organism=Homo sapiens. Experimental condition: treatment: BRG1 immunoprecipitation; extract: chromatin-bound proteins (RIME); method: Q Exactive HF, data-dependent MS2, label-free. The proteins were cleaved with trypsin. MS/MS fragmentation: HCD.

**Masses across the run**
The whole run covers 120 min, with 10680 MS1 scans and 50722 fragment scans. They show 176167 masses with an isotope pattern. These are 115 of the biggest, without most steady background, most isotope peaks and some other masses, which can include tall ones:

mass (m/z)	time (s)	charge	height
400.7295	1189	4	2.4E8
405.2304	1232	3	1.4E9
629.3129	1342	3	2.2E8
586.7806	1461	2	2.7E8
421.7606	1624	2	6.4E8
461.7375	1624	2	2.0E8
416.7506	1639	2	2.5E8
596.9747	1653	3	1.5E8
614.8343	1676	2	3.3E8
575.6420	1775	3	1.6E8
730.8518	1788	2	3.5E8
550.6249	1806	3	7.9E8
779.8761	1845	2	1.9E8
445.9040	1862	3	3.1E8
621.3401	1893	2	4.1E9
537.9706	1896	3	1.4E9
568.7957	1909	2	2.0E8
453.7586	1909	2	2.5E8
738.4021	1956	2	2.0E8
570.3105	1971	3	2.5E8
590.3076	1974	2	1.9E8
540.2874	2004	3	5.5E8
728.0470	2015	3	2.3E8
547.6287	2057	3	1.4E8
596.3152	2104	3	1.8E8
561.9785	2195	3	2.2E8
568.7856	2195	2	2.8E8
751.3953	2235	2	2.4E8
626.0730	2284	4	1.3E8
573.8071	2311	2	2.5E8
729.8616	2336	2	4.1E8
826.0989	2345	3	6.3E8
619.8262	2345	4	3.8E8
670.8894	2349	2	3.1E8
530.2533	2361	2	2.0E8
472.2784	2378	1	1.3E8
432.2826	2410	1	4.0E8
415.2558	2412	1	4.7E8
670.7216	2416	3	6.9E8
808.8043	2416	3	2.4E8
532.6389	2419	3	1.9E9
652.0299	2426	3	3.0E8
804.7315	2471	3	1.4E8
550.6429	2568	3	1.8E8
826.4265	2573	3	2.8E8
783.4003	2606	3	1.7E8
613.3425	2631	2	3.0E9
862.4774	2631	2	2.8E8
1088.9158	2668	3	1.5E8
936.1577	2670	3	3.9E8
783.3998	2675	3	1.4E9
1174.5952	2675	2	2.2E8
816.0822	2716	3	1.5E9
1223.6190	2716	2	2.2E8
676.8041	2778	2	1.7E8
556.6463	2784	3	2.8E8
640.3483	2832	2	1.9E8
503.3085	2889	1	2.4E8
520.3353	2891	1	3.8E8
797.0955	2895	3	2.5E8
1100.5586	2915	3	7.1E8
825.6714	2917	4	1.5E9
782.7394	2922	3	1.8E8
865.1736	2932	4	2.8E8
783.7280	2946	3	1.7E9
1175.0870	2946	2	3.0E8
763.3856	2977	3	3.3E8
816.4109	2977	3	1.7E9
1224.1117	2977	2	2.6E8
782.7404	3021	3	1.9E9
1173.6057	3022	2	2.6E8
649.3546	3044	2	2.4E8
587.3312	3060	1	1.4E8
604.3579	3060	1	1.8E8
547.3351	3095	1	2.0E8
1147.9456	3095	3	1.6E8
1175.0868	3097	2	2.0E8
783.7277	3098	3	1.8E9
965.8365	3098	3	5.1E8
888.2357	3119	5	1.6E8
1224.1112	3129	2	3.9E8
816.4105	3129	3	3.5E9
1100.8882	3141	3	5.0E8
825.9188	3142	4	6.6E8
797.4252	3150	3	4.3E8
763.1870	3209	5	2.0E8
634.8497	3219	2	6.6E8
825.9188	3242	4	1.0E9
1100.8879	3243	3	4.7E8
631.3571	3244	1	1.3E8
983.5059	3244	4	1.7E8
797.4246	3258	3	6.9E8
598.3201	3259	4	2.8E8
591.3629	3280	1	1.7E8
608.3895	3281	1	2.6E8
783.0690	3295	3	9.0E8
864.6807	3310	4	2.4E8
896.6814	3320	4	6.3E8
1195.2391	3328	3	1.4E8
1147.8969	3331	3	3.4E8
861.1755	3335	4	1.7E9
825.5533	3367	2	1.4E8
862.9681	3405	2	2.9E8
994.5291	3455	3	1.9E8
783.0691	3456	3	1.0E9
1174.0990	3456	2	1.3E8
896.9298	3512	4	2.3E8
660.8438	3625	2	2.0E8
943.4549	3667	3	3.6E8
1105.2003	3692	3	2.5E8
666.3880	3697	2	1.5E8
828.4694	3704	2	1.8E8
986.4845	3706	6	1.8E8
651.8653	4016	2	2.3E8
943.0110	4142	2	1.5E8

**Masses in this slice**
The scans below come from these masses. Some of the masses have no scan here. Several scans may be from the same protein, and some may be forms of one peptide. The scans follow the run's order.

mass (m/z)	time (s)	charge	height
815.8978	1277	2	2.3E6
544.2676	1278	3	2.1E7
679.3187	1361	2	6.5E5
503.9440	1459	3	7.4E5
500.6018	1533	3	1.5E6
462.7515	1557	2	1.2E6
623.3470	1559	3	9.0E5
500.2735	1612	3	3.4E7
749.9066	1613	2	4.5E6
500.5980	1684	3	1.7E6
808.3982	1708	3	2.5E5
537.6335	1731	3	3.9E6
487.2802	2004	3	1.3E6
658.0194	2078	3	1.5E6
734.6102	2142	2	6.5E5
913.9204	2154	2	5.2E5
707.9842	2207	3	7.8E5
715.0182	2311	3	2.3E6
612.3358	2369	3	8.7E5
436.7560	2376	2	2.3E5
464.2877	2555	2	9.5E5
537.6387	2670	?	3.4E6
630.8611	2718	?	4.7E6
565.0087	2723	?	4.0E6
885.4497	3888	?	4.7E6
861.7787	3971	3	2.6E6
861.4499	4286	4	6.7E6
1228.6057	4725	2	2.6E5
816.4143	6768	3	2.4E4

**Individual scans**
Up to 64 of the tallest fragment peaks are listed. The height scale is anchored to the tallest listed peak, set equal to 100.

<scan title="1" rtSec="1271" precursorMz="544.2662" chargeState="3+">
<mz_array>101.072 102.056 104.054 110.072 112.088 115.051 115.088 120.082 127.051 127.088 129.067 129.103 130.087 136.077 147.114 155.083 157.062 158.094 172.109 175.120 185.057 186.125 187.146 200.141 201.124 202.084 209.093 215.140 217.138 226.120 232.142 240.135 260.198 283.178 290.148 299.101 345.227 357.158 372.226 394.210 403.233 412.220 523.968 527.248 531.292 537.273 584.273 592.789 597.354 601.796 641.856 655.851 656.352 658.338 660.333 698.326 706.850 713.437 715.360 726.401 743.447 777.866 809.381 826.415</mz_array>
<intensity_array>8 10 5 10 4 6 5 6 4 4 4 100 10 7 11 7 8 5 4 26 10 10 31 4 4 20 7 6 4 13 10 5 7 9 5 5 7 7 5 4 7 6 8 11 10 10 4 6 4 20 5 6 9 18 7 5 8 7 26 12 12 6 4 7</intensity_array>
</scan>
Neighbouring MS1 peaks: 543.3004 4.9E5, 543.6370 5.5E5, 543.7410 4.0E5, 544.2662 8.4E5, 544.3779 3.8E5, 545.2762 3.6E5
Peak labels: y(1)+ +R 175.120, y(2)+ +D 290.148, y(3)+ +L 403.233, y(4)+ +Q 531.292, y(5)+ +E 660.333, y(8)++ +REQ 537.273, y(9)++ +E 601.796, y(10)++ +L 658.338, y(11)++ +N 715.360, b(2)+ +SN 202.084, y(1)-NH3+ 158.094, y(9)-H2O++ 592.789, y(11)-NH3++ 706.850, b(2)-NH3+ 185.057, b(3)-NH3+ 299.101, Imm-Q 101.072, Imm-E 102.056, Imm-R-NH3 112.088
Proposed sequence: SNNLEREQEQLDR
Confidence in the match: firm, 99%
Protein: Bromodomain-containing protein 7 (BRD7, Q9NPI1)

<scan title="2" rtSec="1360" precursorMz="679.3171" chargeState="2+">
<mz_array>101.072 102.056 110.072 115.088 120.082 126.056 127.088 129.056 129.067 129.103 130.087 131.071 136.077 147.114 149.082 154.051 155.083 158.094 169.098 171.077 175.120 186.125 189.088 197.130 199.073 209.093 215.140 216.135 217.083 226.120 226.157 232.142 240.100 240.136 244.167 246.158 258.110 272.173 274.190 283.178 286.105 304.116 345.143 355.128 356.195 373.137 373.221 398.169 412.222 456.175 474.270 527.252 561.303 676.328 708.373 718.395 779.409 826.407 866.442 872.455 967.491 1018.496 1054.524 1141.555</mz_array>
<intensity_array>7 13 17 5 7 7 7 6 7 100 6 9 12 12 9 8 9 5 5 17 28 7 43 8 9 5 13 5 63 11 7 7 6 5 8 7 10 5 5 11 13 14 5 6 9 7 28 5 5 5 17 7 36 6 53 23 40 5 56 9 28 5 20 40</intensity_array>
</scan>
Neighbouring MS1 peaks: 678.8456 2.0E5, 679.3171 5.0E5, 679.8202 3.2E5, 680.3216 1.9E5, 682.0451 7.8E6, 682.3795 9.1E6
Peak labels: y(1)+ +R 175.120, y(3)+ +PT 373.221, y(4)+ +T 474.270, y(5)+ +S 561.303, y(6)+ +F 708.373, y(7)+ +A 779.409, y(8)+ +S 866.442, y(9)+ +T 967.491, y(10)+ +S 1054.524, y(11)+ +S 1141.555, b(2)+ +SE 217.083, b(3)+ +S 304.116, y(1)-NH3+ 158.094, y(3)-NH3+ 356.195, b(2)-H2O+ 199.073, b(3)-H2O+ 286.105, b(4)-H2O+ 373.137, a(2)+ 189.088, Imm-E 102.056, Imm-F 120.082
Proposed sequence: SESSTSAFSTPTR
Confidence in the match: firm, 99%
Protein: PH-interacting protein (PHIP, Q8WWQ0)

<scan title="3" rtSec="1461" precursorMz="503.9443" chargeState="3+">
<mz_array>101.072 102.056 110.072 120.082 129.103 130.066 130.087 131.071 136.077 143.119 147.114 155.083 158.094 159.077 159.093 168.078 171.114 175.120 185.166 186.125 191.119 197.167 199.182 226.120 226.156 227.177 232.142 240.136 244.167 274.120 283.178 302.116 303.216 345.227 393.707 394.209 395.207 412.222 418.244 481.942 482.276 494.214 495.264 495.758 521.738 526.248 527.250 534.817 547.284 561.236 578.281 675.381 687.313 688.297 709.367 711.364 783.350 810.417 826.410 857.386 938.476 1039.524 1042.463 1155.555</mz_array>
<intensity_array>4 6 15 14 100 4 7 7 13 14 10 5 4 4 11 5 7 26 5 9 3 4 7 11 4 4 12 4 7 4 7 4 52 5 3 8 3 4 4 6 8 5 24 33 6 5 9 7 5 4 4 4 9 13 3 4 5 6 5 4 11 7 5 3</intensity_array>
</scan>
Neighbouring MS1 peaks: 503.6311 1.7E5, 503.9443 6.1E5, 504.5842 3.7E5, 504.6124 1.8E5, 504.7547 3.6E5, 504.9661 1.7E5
Peak labels: y(1)+ +R 175.120, y(2)+ +G 232.142, y(3)+ +Y 395.207, y(4)+ +M 526.248, y(6)+ +GK 711.364, y(9)+ +SDE 1042.463, y(9)++ 521.738, y(10)+ +L 1155.555, y(10)++ 578.281, y(1)-NH3+ 158.094, Imm-E 102.056, Imm-Y 136.077
Proposed sequence: KIILSDEGKMYGR
Confidence in the match: good, 90%
Protein: Transcriptional enhancer factor TEF-3 (TEAD4, Q15561) (or a close relative)

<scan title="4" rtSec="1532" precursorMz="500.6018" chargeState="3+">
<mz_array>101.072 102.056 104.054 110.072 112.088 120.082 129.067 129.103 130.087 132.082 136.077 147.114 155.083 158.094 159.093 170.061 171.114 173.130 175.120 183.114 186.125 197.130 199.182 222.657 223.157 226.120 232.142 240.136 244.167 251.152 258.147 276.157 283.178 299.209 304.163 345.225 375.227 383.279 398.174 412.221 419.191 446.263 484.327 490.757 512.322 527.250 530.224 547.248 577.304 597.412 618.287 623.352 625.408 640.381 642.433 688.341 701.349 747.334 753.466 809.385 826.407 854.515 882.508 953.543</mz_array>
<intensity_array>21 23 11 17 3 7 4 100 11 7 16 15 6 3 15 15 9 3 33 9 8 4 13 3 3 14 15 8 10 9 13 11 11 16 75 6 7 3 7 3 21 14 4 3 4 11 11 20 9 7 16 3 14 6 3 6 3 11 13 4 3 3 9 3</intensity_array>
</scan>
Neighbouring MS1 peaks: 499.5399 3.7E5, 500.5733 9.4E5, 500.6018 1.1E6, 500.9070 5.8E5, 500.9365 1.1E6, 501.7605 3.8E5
Peak labels: y(1)+ +R 175.120, y(2)+ +E 304.163, y(3)+ +N[+0.9840] 419.191, y(4)+ +Q 547.248, y(5)+ +A 618.287, y(6)+ +E 747.334, b(3)+ +LLR 383.279, b(4)+ +E 512.322, b(5)+ +L 625.408, b(6)+ +Q 753.466, b(7)+ +E 882.508, b(8)+ +A 953.543, y(1)-NH3+ 158.094, y(4)-NH3+ 530.224, a(2)+ 199.182, a(4)+ 484.327, a(5)+ 597.412, a(7)+ 854.515, Imm-Q 101.072, Imm-E 102.056, Imm-R-NH3 112.088
Proposed sequence: LLRELQEAQN[+0.9840]ER
Confidence in the match: firm, 99%
Protein: Bromodomain-containing protein 7 (BRD7, Q9NPI1)

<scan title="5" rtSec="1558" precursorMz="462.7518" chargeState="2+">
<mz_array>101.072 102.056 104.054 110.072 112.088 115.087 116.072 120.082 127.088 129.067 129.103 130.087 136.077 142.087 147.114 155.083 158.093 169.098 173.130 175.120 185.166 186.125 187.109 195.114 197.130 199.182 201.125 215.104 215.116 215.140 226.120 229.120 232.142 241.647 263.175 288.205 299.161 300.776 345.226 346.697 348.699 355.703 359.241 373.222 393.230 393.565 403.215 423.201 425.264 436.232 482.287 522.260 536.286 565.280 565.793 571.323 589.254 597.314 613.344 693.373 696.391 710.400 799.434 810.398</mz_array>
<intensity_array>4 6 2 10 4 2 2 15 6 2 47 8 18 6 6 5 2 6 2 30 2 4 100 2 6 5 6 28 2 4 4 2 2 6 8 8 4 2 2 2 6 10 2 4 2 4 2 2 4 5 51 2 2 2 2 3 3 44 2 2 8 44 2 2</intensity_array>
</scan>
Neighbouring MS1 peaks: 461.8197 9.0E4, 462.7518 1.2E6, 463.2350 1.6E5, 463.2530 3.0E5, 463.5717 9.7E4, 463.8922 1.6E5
Peak labels: y(1)+ +R 175.120, y(2)+ +L 288.205, y(3)+ +H 425.264, y(4)+ +G 482.287, y(4)++ 241.647, y(5)+ +D 597.314, y(5)++ 299.161, y(6)+ +L 710.400, y(6)++ 355.703, b(2)+ +DV 215.104, y(1)-NH3+ 158.093, y(6)-NH3+ 693.373, y(6)-H2O++ 346.697, a(2)+ 187.109, int. LD-CO 201.125, int. LD 229.120, int. LDGH 423.201, Imm-H 110.072, Imm-R-NH3 112.088
Proposed sequence: DVLDGHLR
Confidence in the match: firm, 99%
Protein: Desmoplakin (DSP, P15924)

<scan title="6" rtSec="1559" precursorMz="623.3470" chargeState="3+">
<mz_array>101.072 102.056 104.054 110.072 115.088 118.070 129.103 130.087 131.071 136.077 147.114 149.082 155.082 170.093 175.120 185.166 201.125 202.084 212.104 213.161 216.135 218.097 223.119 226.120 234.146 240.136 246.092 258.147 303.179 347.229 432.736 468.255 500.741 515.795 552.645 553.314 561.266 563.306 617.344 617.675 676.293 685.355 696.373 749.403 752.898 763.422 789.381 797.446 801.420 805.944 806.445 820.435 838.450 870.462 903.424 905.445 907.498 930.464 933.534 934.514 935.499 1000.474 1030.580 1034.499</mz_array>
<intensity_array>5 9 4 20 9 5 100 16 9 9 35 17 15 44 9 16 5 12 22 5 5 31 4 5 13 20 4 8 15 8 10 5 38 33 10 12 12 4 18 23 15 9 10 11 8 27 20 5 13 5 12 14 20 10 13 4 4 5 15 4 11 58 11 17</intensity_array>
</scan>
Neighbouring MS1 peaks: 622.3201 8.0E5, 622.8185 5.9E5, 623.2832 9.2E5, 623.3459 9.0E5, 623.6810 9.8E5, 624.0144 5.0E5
Peak labels: y(1)+ +K 147.114, y(2)+ +S 234.146, y(3)+ +L 347.229, y(5)+ +TD 563.306, y(7)+ +SI 763.422, y(9)+ +GI 933.534, y(10)+ +P 1030.580, y(10)++ 515.795, y(13)++ +SDH 685.355, y(14)++ +K 749.403, y(15)++ +I 805.944, b(2)+ +EK 258.147, b(7)+ 838.450, b(8)+ +P 935.499, b(8)++ 468.255, b(10)++ +GI 553.314, y(1)-H2O+ 129.103, y(1)-NH3+ 130.087, y(2)-H2O+ 216.135, y(4)-NH3++ 223.119, b(2)-H2O+ 240.136, b(7)-H2O+ 820.435, b(14)-NH3++ 752.898, a(1)+ 102.056, a(8)+ 907.498, p-H2O+++ 617.344, p-NH3+++ 617.675, p++ 934.514, Imm-H 110.072
Proposed sequence: EKIKSDHPGISITDLSK
Confidence in the match: firm, 99%
Protein: FACT complex subunit SSRP1 (SSRP1, Q08945)

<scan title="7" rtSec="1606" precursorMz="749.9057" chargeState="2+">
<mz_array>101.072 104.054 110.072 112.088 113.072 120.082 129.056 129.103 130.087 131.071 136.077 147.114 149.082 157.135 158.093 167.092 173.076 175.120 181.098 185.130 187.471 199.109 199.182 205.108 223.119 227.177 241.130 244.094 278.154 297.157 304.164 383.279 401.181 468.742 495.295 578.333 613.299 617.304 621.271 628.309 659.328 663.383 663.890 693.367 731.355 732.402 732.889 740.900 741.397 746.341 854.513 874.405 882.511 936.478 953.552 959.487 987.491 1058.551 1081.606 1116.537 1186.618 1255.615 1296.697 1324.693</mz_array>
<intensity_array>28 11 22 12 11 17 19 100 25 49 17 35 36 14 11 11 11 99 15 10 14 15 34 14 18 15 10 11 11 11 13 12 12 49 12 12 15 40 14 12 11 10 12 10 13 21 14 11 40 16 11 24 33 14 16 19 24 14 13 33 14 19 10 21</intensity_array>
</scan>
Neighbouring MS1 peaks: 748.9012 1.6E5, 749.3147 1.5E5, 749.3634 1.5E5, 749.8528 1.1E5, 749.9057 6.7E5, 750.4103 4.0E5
Relative to scan 4, the neutral mass is about 0.99 Da lighter. Shared peaks include scan 4's b(3)+, b(7)+, b(8)+, y(1)+ and y(2)+. Moved by the same mass: that scan's y(5)+ to 617.304, y(6)+ to 746.341.
Peak labels: y(1)+ +R 175.120, y(2)+ +E 304.164, y(5)+ +AQN 617.304, y(6)+ +E 746.341, y(7)+ +Q 874.405, y(8)+ +L 987.491, y(9)+ +E 1116.537, y(11)++ +LR 693.367, b(2)+ +LL 227.177, b(3)+ +R 383.279, b(7)+ 882.511, b(8)+ +A 953.552, b(9)+ +Q 1081.606, b(11)+ +NE 1324.693, y(1)-NH3+ 158.093, y(3)-NH3+ 401.181, y(10)-NH3+ 1255.615, y(10)-NH3++ 628.309, b(4)-NH3+ 495.295, a(2)+ 199.182, a(7)+ 854.513, a(11)+ 1296.697, p-H2O++ 740.900, p-NH3++ 741.397, Imm-Q 101.072, Imm-R-NH3 112.088
Proposed sequence: LLRELQEAQNER
Confidence in the match: firm, 99%
Protein: Bromodomain-containing protein 7 (BRD7, Q9NPI1)

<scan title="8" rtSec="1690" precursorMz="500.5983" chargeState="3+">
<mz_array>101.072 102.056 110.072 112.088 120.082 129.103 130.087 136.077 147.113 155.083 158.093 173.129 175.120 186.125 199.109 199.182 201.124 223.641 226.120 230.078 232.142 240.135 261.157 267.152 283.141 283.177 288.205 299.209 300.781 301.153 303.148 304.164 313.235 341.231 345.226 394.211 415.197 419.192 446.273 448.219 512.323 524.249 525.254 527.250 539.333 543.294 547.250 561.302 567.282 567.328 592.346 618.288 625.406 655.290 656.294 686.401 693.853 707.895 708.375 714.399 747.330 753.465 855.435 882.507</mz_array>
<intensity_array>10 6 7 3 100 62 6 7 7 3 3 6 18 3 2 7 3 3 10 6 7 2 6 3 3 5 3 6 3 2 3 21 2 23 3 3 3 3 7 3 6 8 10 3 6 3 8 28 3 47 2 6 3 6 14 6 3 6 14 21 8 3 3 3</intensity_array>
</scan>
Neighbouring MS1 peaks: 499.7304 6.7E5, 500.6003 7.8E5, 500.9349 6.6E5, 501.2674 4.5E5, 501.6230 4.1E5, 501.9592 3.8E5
Same precursor as scan 4, but 3 min later. Recurring here: scan 4's b(6)+, b(7)+, y(1)+, y(2)+, y(3)+, y(4)+, y(5)+ and y(6)+.
Peak labels: y(1)+ +R 175.120, y(2)+ +E 304.164, y(3)+ +N[+0.9840] 419.192, y(4)+ +Q 547.250, y(5)+ +A 618.288, y(6)+ +E 747.330, y(11)++ 693.853, b(4)+ 512.323, b(5)+ +L 625.406, b(6)+ +Q 753.465, b(7)+ +E 882.507, y(1)-NH3+ 158.093, a(2)+ 199.182, Imm-Q 101.072, Imm-E 102.056, Imm-R-NH3 112.088
Proposed sequence: LLRELQEAQN[+0.9840]ER
Confidence in the match: good, 90%
Protein: Bromodomain-containing protein 7 (BRD7, Q9NPI1)

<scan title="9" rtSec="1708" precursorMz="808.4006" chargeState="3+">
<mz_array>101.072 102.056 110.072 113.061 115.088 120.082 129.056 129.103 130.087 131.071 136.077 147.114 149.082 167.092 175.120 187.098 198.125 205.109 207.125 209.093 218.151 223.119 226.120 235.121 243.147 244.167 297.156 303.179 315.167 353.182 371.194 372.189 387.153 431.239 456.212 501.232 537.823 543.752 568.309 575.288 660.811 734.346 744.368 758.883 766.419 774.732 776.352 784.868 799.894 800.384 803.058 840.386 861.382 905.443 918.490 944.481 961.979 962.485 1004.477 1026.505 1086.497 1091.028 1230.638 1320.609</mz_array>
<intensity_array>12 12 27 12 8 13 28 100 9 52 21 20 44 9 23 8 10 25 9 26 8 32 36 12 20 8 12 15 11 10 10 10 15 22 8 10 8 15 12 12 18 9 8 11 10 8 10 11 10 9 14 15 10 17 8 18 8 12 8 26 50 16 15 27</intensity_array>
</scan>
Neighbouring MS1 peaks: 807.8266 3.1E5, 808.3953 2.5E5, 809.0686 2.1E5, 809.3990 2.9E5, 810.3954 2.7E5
Peak labels: y(1)+ +R 175.120, y(2)+ +Q 303.179, y(3)+ +Q 431.239, y(7)+ 861.382, y(9)+ +PQ 1086.497, y(9)++ 543.752, y(11)+ +PH 1320.609, y(11)++ 660.811, y(12)++ +F 734.346, y(13)++ +T 784.868, y(15)++ +LQ 905.443, y(16)++ +I 961.979, y(17)++ +E 1026.505, y(18)++ +E 1091.028, b(2)+ +NK 243.147, b(3)+ +E 372.189, b(4)+ +E 501.232, y(13)-NH3++ 776.352, y(14)-NH3++ 840.386, b(2)-NH3+ 226.120, Imm-Q 101.072, Imm-E 102.056, Imm-H 110.072, Imm-F 120.082, y(16)++ M+1 962.485
Proposed sequence: NKEEILQTFPHPQSNNDQQR
Confidence in the match: firm, 99%
Protein: Methylcytosine dioxygenase TET2 (TET2, Q6N021)

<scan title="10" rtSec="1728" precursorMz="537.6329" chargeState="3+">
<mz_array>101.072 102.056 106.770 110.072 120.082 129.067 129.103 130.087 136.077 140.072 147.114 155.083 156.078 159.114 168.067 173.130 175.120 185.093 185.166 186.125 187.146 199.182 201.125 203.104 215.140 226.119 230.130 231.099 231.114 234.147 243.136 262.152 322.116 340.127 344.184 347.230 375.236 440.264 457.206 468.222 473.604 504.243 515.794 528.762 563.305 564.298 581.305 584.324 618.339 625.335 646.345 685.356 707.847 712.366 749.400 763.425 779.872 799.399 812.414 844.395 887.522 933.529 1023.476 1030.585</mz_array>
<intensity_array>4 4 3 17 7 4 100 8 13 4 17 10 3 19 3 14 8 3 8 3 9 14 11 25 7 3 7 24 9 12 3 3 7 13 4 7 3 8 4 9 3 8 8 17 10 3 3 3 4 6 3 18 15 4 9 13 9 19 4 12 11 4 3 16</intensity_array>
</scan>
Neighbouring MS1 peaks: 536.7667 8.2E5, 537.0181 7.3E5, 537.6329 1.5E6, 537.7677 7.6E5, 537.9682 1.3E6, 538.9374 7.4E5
Against scan 6, this peptide measures about 257.14 Da lighter. Recurring here: that scan's y(3)+, y(5)+, y(7)+, y(9)+, y(10)+, y(10)++, y(13)++ and y(14)++. Shifted by that mass: scan 6's b(7)+ to 581.305 (b(5)+ here).
Peak labels: y(1)+ +K 147.114, y(2)+ +S 234.147, y(3)+ +L 347.230, y(5)+ +TD 563.305, y(7)+ +SI 763.425, y(9)+ +GI 933.529, y(10)+ +P 1030.585, y(10)++ 515.794, y(11)++ +H 584.324, y(13)++ +SD 685.356, y(14)++ +K 749.400, b(5)+ 581.305, y(1)-H2O+ 129.103, y(1)-NH3+ 130.087, int. SDH-H2O 322.116, int. SDH 340.127, int. KSDH 468.222, Imm-H 110.072
Proposed sequence: IKSDHPGISITDLSK
Confidence in the match: firm, 99%
Protein: FACT complex subunit SSRP1 (SSRP1, Q08945)
Likely also present: QFSSSYLSR, charge 2, m/z 537.77; its peaks: y(1)+ 175.120, y(2)+ 262.152, y(3)+ 375.236, y(5)+ 625.335, y(6)+ 712.366, y(7)+ 799.399

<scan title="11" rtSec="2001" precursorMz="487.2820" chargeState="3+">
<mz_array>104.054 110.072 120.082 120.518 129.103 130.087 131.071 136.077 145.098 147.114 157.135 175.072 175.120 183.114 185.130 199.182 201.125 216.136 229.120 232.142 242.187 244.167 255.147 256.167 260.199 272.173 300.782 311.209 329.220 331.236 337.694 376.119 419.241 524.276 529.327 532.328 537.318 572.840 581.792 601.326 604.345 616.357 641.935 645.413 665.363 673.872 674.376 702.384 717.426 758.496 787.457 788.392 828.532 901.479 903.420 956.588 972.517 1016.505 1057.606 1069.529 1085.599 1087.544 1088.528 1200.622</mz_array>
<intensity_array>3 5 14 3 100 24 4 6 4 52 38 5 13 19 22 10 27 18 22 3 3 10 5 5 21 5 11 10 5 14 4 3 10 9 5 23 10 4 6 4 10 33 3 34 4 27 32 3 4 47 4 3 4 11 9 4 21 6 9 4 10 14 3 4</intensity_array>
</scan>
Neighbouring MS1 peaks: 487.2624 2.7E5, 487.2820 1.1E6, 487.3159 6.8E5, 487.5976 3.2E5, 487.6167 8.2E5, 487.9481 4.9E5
Peak labels: y(1)+ +K 147.114, y(2)+ +L 260.199, y(3)+ +A 331.236, y(7)+ 828.532, y(8)+ +Q 956.588, y(9)++ +T 529.327, y(10)++ +S 572.840, y(11)++ +S 616.357, y(12)++ +D 673.872, b(2)+ +LD 229.120, b(8)+ 903.420, b(9)+ +L 1016.505, b(11)+ +IA 1200.622, y(1)-H2O+ 129.103, y(1)-NH3+ 130.087, y(2)-H2O+ 242.187, y(12)-NH3++ 665.363, a(2)+ 201.125, y(12)++ M+1 674.376
Proposed sequence: LDSSTQDRLIALK
Confidence in the match: good, 90%
Protein: Bromodomain-containing protein 7 (BRD7, Q9NPI1)
Likely also present: SKLILFPR, charge 2, m/z 487.32; its peaks: y(1)+ 175.120, b(2)+ 216.136, y(2)+ 272.173, b(3)+ 329.220, y(3)+ 419.241, y(4)+ 532.328, y(5)+ 645.413, y(6)+ 758.496

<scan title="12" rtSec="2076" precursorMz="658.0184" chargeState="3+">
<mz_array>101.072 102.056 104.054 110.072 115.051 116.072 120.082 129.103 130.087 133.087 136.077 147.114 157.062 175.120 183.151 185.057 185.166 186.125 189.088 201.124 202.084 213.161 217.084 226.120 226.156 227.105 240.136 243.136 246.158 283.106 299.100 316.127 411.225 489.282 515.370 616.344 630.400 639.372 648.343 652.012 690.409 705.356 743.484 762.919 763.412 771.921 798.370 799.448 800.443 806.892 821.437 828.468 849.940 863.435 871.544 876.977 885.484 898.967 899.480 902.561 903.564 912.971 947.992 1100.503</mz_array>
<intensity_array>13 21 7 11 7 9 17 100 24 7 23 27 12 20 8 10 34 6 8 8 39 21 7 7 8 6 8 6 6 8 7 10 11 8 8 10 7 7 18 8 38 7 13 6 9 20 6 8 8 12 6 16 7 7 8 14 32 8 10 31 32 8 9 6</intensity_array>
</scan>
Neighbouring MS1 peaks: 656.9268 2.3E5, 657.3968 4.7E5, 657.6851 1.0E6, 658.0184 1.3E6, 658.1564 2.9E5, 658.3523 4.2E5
Peak labels: y(1)+ +K 147.114, y(4)+ +RIV 515.370, y(5)+ +D 630.400, y(6)+ +L 743.484, y(7)+ +Q 871.544, y(12)++ 771.921, y(13)++ +L 828.468, y(14)++ +N 885.484, b(2)+ +SN 202.084, b(3)+ +N 316.127, b(9)+ 1100.503, b(13)++ 806.892, b(14)++ +I 863.435, b(15)++ +V 912.971, y(1)-H2O+ 129.103, y(1)-NH3+ 130.087, y(12)-H2O++ 762.919, y(12)-NH3++ 763.412, y(14)-NH3++ 876.977, b(2)-NH3+ 185.057, b(3)-NH3+ 299.100, p-NH3+++ 652.012, Imm-Q 101.072, Imm-E 102.056
Proposed sequence: SNNLEREQEQLDRIVK with an M+1 precursor
Confidence in the match: firm, 99%
Protein: Bromodomain-containing protein 7 (BRD7, Q9NPI1)

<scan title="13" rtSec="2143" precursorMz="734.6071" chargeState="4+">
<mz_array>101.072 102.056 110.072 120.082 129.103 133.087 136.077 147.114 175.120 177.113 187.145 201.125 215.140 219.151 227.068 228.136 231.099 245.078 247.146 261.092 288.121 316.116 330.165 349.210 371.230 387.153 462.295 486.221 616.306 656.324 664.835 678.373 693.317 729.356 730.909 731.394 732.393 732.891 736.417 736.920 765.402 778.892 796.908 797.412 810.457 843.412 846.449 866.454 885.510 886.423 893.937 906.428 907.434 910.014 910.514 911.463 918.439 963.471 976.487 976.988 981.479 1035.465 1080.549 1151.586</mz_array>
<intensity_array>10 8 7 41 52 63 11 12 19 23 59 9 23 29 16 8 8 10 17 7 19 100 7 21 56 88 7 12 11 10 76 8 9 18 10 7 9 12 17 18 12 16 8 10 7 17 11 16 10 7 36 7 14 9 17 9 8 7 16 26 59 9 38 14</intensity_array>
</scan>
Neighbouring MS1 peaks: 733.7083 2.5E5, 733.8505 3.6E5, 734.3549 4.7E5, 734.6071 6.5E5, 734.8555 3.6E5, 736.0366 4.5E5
Peak labels: y(1)+ +R 175.120, y(6)+ 693.317, y(11)++ 616.306, y(12)++ +P 664.835, y(13)++ +E 729.356, y(14)++ +V 778.892, y(15)++ +E 843.412, y(16)++ +T 893.937, y(24)+++ 907.434, b(2)+ +TL 215.140, b(3)+ +D 330.165, b(8)+ 906.428, b(9)+ +E 1035.465, y(12)-NH3++ 656.324, a(2)+ 187.145, int. DTA 288.121, Imm-Q 101.072, Imm-E 102.056
Proposed sequence: TLDTAKEM[+15.9949]EITEVEPPGRLDSSTQDR with an M+1 precursor
Confidence in the match: good, 90%
Protein: Bromodomain-containing protein 7 (BRD7, Q9NPI1)

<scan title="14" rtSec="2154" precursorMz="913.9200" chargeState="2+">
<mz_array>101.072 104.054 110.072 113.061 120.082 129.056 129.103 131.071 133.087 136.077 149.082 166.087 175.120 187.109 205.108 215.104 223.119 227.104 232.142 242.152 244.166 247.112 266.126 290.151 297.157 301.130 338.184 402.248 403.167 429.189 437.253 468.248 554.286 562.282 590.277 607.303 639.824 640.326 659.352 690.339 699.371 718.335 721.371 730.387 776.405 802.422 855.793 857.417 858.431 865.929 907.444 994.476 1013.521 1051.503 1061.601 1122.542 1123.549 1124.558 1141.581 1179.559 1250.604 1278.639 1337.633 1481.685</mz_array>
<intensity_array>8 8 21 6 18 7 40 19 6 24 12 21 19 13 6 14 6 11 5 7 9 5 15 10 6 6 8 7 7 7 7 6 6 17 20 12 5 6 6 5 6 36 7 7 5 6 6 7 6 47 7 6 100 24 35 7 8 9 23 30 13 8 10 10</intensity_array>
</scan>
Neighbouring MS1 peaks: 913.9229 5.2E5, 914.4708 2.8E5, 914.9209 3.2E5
Peak labels: y(1)+ +R 175.120, y(2)+ +Y 338.184, y(3)+ +V 437.253, y(7)+ 907.444, y(8)+ +S 994.476, y(9)+ +G 1051.503, y(10)+ +A 1122.542, y(11)+ +G 1179.559, y(11)++ 590.277, y(12)+ +A 1250.604, y(13)+ +S 1337.633, y(15)+ +GS 1481.685, b(2)+ +DV 215.104, b(4)+ +MG 403.167, a(2)+ 187.109, Imm-M 104.054, Imm-H 110.072, Imm-F 120.082, Imm-Y 136.077, y(10)+ M+1 1123.549, y(10)+ M+2 1124.558
Proposed sequence: DVMGSSAGAGSGEFHVYR
Confidence in the match: firm, 99%
Protein: PRKR-interacting protein 1 (PRKRIP1, Q9H875)

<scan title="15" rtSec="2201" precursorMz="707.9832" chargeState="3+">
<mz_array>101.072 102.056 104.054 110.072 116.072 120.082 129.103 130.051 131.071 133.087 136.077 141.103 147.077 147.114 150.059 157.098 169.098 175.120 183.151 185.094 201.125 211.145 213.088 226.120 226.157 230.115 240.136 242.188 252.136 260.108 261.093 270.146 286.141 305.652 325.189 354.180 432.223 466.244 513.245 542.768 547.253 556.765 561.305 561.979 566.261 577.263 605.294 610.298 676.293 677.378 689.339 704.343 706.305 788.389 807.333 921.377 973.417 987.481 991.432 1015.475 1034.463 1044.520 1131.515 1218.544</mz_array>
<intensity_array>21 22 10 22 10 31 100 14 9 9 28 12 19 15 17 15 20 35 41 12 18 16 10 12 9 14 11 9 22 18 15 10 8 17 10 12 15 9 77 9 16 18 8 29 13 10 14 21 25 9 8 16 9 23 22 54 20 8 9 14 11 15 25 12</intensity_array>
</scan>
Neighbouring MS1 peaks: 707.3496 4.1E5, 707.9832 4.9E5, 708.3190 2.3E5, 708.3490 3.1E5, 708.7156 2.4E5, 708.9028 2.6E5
Peak labels: y(1)+ +R 175.120, y(3)+ +QE 432.223, y(4)+ +D 547.253, y(5)+ +E 676.293, y(6)+ +M 807.333, y(7)+ +N 921.377, y(8)+ +I 1034.463, y(9)+ +P 1131.515, y(9)++ 566.261, y(10)+ +S 1218.544, b(9)+ 991.432, b(5)-H3PO4+ 513.245, b(6)-H3PO4+ 610.298, b(6)-H3PO4++ 305.652, b(7)-H3PO4++ 354.180, b(9)-H2O+ 973.417, int. ATP-H2O 252.136, int. ATP 270.146, int. PIN 325.189, Imm-Q 101.072, Imm-E 102.056, Imm-M 104.054
Proposed sequence: S[+79.9663]RDATPPVSPINMEDQER
Confidence in the match: fair, 70%
Not ruled out: SRDAT[+79.9663]PPVSPINMEDQER, speculative, 25%
Same sequence; the site is what is uncertain.
Protein: Transcription factor JunB (JUNB, P17275)

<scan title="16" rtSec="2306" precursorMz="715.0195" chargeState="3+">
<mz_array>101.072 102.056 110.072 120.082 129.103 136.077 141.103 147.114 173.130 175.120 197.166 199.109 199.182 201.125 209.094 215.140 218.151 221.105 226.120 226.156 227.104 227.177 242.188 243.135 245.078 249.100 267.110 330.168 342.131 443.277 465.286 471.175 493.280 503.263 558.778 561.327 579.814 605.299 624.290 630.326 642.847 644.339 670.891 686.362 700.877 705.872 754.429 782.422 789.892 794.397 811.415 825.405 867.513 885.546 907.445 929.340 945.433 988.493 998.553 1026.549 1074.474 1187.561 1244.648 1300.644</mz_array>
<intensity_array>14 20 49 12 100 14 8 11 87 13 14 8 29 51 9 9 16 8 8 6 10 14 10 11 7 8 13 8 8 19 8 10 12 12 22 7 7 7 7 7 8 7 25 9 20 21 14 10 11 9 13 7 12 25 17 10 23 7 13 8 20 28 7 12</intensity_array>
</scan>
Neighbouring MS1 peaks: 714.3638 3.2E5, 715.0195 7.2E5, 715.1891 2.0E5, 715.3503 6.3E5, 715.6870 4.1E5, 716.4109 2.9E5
Peak labels: y(1)+ +K 147.114, y(2)+ +A 218.151, y(5)+ +TLE 561.327, y(8)+ +PKV 885.546, y(8)++ 443.277, y(11)+ +EDD 1244.648, y(14)++ +DEV 794.397, y(16)++ +PE 907.445, y(16)+++ 605.299, b(2)+ +SL 201.125, b(3)+ +E 330.168, y(1)-H2O+ 129.103, a(2)+ 173.130, int. PED 342.131, int. EPED 471.175, Imm-E 102.056
Proposed sequence: SLEPEDEVEDDPKVTLEAK
Confidence in the match: good, 90%
Protein: T-box transcription factor TBX2 (TBX2, Q13207)

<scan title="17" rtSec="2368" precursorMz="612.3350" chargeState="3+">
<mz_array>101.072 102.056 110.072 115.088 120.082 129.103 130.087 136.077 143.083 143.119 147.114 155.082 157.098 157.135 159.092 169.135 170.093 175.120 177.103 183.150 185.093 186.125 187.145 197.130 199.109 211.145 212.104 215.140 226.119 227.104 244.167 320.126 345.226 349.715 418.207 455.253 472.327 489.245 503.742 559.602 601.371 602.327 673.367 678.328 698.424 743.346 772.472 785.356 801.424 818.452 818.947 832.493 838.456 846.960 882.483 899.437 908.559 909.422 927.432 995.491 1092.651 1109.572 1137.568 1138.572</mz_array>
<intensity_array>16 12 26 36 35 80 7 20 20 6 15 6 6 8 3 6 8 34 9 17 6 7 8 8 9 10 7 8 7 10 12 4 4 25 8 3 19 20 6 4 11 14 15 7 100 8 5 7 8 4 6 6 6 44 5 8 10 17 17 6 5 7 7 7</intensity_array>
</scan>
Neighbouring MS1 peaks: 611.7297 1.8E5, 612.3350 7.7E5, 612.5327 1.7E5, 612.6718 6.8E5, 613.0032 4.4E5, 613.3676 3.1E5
Peak labels: y(1)+ +R 175.120, y(4)+ +LAL 472.327, y(5)+ +E 601.371, y(6)+ +P 698.424, y(6)++ 349.715, y(8)+ +PL 908.559, y(10)+ +PS 1092.651, y(15)++ 818.452, y(16)++ +G 846.960, y(17)++ +A 882.483, b(2)+ +AA 143.083, b(8)+ 743.346, b(10)+ +PS 927.432, b(12)+ +PL 1137.568, y(16)-NH3++ 838.456, b(10)-H2O+ 909.422, b(11)-H2O++ 503.742, a(2)+ 115.088, a(10)+ 899.437, a(12)+ 1109.572, int. PS-CO 157.098, int. PL-CO 183.150, int. PS 185.093, int. EP-CO 199.109, int. PL 211.145, int. EP 227.104, Imm-E 102.056, y(15)++ M+1 818.947, b(12)+ M+1 1138.572
Proposed sequence: AAGGNSREPSPLPELALR
Confidence in the match: firm, 99%
Protein: T-box transcription factor TBX2 (TBX2, Q13207)

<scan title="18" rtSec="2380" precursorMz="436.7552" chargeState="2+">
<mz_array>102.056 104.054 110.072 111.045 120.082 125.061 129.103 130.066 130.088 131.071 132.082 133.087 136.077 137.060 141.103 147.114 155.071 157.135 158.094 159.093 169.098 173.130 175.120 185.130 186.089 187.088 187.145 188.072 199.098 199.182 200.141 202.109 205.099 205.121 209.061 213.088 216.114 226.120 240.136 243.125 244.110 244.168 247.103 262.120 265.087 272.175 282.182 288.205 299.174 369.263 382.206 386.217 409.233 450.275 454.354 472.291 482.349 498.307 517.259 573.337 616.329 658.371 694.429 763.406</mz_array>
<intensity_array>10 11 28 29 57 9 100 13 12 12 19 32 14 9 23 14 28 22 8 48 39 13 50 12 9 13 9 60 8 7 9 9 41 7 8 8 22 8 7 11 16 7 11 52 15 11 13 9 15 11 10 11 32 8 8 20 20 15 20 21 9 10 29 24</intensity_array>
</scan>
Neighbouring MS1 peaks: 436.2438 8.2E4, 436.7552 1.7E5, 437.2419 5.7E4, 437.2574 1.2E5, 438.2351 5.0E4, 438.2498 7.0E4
Peak labels: y(1)+ +W 205.099, y(2)+ +G 262.120, b(2)+ +AK 200.141, b(5)+ +ANL 498.307, y(1)-H2O+ 187.088, y(2)-H2O+ 244.110, Imm-W 159.093
Proposed sequence: AKANLIGW
Confidence in the match: good, 90%
Protein: PH-interacting protein (PHIP, Q8WWQ0)

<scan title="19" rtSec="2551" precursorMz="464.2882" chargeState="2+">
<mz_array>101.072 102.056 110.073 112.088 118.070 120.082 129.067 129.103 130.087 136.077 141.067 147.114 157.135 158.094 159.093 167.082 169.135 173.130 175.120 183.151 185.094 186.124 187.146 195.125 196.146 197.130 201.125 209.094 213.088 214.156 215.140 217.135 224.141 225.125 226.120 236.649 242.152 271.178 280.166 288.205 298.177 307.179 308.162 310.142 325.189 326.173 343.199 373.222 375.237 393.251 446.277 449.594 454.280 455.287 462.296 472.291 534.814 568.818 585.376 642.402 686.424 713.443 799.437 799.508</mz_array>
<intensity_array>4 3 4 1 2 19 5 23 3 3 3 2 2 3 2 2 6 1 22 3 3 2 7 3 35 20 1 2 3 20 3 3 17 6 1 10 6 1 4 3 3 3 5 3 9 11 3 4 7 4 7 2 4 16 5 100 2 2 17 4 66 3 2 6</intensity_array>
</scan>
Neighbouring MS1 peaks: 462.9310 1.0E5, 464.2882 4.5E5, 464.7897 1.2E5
Peak labels: y(1)+ +R 175.120, y(2)+ +L 288.205, y(3)+ +S 375.237, y(4)+ +P 472.291, y(4)++ 236.649, y(5)+ +L 585.376, y(6)+ +T 686.424, y(7)+ +L 799.508, b(2)+ +QL 242.152, b(3)+ +T 343.199, y(1)-NH3+ 158.094, y(2)-NH3+ 271.178, y(4)-H2O+ 454.280, b(2)-H2O+ 224.141, b(2)-NH3+ 225.125, b(3)-H2O+ 325.189, b(3)-NH3+ 326.173, a(1)+ 101.072, a(2)+ 214.156, p-H2O++ 455.287, int. PS-H2O 167.082, int. SL-CO 173.130, int. PS 185.094, int. LT-CO 187.146, int. LT-H2O 197.130, int. SL 201.125, int. LT 215.140, int. LPS-H2O 280.166, int. LPS 298.177, Imm-R-NH3 112.088
Proposed sequence: QLTLPSLR
Confidence in the match: firm, 99%
Protein: T-box transcription factor TBX2 (TBX2, Q13207)

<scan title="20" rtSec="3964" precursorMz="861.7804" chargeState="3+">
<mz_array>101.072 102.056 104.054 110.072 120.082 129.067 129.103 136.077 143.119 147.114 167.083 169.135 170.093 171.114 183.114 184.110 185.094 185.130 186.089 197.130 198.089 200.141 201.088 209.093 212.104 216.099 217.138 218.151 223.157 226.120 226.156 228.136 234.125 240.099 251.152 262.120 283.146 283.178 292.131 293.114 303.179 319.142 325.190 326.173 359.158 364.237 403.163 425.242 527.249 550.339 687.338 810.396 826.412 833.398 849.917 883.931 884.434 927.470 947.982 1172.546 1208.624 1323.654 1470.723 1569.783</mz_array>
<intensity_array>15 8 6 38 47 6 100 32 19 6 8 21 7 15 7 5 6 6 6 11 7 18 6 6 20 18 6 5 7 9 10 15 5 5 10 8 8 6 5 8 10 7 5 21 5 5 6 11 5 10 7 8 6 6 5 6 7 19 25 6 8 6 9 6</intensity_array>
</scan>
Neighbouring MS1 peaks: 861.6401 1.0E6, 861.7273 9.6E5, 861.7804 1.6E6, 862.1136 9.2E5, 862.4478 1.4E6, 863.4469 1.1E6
Peak labels: y(1)+ +K 147.114, y(4)+ +FQK 550.339, y(10)+ 1208.624, y(11)+ +D 1323.654, y(12)+ +F 1470.723, y(13)+ +V 1569.783, y(14)++ +E 849.917, y(16)++ +PV 947.982, b(2)+ +AV 171.114, y(1)-H2O+ 129.103, a(2)+ 143.119, int. NFG 319.142, int. PVE 326.173, int. VPVE 425.242, int. PVEVFD 687.338, Imm-Q 101.072, Imm-E 102.056, Imm-F 120.082
Proposed sequence: AVTNFGVPVEVFDSEEAEIFQKK
Confidence in the match: good, 90%
Protein: Bromodomain-containing protein 7 (BRD7, Q9NPI1)

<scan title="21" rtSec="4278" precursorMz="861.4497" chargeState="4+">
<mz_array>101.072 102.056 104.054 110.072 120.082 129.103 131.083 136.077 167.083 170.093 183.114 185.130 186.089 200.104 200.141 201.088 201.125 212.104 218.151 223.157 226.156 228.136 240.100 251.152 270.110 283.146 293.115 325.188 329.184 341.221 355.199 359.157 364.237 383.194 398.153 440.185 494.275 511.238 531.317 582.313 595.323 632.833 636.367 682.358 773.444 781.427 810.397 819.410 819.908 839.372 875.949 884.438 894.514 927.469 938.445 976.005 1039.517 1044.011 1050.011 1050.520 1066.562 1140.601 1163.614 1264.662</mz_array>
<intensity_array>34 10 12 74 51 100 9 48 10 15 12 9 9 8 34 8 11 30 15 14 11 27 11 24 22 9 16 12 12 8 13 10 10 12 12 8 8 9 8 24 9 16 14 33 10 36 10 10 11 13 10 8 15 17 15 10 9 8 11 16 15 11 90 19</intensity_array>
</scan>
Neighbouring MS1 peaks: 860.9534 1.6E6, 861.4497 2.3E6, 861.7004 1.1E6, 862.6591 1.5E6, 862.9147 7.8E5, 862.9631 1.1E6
Peak labels: y(4)+ 494.275, y(5)+ +T 595.323, y(6)+ +S 682.358, y(7)+ +V 781.427, y(8)+ +I 894.514, y(10)+ +GD 1066.562, y(11)+ +P 1163.614, y(11)++ 582.313, y(12)+ +T 1264.662, y(12)++ 632.833, b(3)+ +EMH 398.153, b(4)+ +L 511.238, b(7)+ +AEQ 839.372, b(8)+ +V 938.445, b(14)++ 819.410, b(15)++ +L 875.949, b(18)++ +AQQ 1039.517, b(14)-H2O++ 810.397, a(1)+ 102.056, int. VT-H2O 183.114, int. LA 185.130, int. AQ 200.104, int. QV-CO 200.141, int. AE 201.088, int. VT 201.125, int. HL-CO 223.157, int. QV 228.136, int. HL 251.152, int. PGD 270.110, int. QVT 329.184, int. VTPG 355.199, int. PGDI 383.194, Imm-Q 101.072, Imm-M 104.054, Imm-H 110.072, Imm-Y 136.077, b(14)++ M+1 819.908
Proposed sequence: EMHLAEQVTNNLKELAQQVTPGDIVSTYGVR with an M+2 precursor
Confidence in the match: good, 95%
Protein: Bromodomain-containing protein 7 (BRD7, Q9NPI1)

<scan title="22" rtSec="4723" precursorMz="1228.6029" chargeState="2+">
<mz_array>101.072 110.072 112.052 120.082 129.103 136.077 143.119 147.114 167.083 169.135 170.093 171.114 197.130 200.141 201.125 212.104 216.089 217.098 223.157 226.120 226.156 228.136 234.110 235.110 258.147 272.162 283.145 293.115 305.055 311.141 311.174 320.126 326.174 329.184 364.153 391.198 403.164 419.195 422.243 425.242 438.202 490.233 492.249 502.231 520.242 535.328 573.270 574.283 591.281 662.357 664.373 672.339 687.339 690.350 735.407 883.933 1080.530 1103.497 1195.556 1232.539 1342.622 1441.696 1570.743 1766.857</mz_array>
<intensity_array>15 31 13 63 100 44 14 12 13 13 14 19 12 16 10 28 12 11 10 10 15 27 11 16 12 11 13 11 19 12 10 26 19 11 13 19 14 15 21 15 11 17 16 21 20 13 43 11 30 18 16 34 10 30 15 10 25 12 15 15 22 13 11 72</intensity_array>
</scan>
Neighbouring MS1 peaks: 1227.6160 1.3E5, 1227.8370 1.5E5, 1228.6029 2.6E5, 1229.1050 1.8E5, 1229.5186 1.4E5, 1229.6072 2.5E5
Peak labels: y(1)+ +K 147.114, y(3)+ +FQ 422.243, y(4)+ +I 535.328, y(5)+ +E 664.373, y(6)+ +A 735.407, y(9)+ +SEE 1080.530, y(10)+ +D 1195.556, y(11)+ +F 1342.622, y(12)+ +V 1441.696, y(13)+ +E 1570.743, y(15)+ +PV 1766.857, y(15)++ 883.933, b(2)+ +AV 171.114, b(3)+ +T 272.162, b(6)+ +N[+0.9840]FG 591.281, b(7)+ +V 690.350, y(1)-H2O+ 129.103, y(2)-NH3+ 258.147, b(6)-H2O+ 573.270, b(7)-H2O+ 672.339, a(2)+ 143.119, a(7)+ 662.357, int. N[+0.9840]FG 320.126, int. PVE 326.174, int. TN[+0.9840]F 364.153, int. N[+0.9840]FGV 419.195, int. VPVE 425.242, int. PVEVFD 687.339, Imm-Q 101.072, Imm-F 120.082
Proposed sequence: AVTN[+0.9840]FGVPVEVFDSEEAEIFQK
Confidence in the match: good, 95%
Protein: Bromodomain-containing protein 7 (BRD7, Q9NPI1)

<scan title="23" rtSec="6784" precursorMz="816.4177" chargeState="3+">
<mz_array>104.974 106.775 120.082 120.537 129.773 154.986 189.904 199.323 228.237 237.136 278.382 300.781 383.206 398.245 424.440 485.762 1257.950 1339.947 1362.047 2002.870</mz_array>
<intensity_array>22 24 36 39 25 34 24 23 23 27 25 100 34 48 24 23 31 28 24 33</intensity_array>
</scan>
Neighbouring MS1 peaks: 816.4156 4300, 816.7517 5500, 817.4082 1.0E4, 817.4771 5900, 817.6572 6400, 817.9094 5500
Peak labels: -
Proposed sequence: no confident match

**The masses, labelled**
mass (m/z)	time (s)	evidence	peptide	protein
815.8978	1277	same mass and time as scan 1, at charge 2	SNNLEREQEQLDR	BRD7
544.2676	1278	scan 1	SNNLEREQEQLDR	BRD7
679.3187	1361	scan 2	SESSTSAFSTPTR	PHIP
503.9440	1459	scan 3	KIILSDEGKMYGR	TEAD4 (or a close relative)
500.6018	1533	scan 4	LLRELQEAQN[+0.9840]ER	BRD7
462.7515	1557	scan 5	DVLDGHLR	DSP
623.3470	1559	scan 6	EKIKSDHPGISITDLSK	SSRP1
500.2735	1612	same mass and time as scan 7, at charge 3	LLRELQEAQNER	BRD7
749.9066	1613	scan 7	LLRELQEAQNER	BRD7
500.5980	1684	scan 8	LLRELQEAQN[+0.9840]ER	BRD7
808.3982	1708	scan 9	NKEEILQTFPHPQSNNDQQR	TET2
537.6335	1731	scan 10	IKSDHPGISITDLSK	SSRP1
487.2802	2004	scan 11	LDSSTQDRLIALK	BRD7
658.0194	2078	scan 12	SNNLEREQEQLDRIVK with an M+1 precursor	BRD7
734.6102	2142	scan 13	TLDTAKEM[+15.9949]EITEVEPPGRLDSSTQDR with an M+1 precursor	BRD7
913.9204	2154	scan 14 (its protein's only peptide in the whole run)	DVMGSSAGAGSGEFHVYR	PRKRIP1 (rests on one peptide)
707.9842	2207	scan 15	S[+79.9663]RDATPPVSPINMEDQER (site uncertain)	JUNB
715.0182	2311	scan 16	SLEPEDEVEDDPKVTLEAK	TBX2
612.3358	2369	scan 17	AAGGNSREPSPLPELALR	TBX2
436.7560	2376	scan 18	AKANLIGW	PHIP
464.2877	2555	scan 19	QLTLPSLR	TBX2
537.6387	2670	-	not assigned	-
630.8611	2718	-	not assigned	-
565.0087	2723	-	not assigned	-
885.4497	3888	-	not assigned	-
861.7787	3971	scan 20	AVTNFGVPVEVFDSEEAEIFQKK	BRD7
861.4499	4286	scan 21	EMHLAEQVTNNLKELAQQVTPGDIVSTYGVR with an M+2 precursor	BRD7
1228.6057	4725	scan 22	AVTN[+0.9840]FGVPVEVFDSEEAEIFQK	BRD7
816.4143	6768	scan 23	not assigned	-

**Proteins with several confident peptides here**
- Scans 1, 4, 7, 8, 11, 12, 13, 20, 21 and 22: 8 peptides of Bromodomain-containing protein 7 (BRD7, Q9NPI1). These scans cover residues 308-323, 492-545, 552-563 and 582-612 of its 651 residues.
- Scans 2 and 18: 2 peptides of PH-interacting protein (PHIP, Q8WWQ0). These scans cover residues 1471-1483 and 1814-1821 of its 1821 residues.
- Scans 6 and 10: 2 peptides of FACT complex subunit SSRP1 (SSRP1, Q08945). These scans cover residues 563-579 of its 709 residues.
- Scans 16, 17 and 19: 3 peptides of T-box transcription factor TBX2 (TBX2, Q13207). These scans cover residues 94-112, 298-305 and 648-665 of its 712 residues.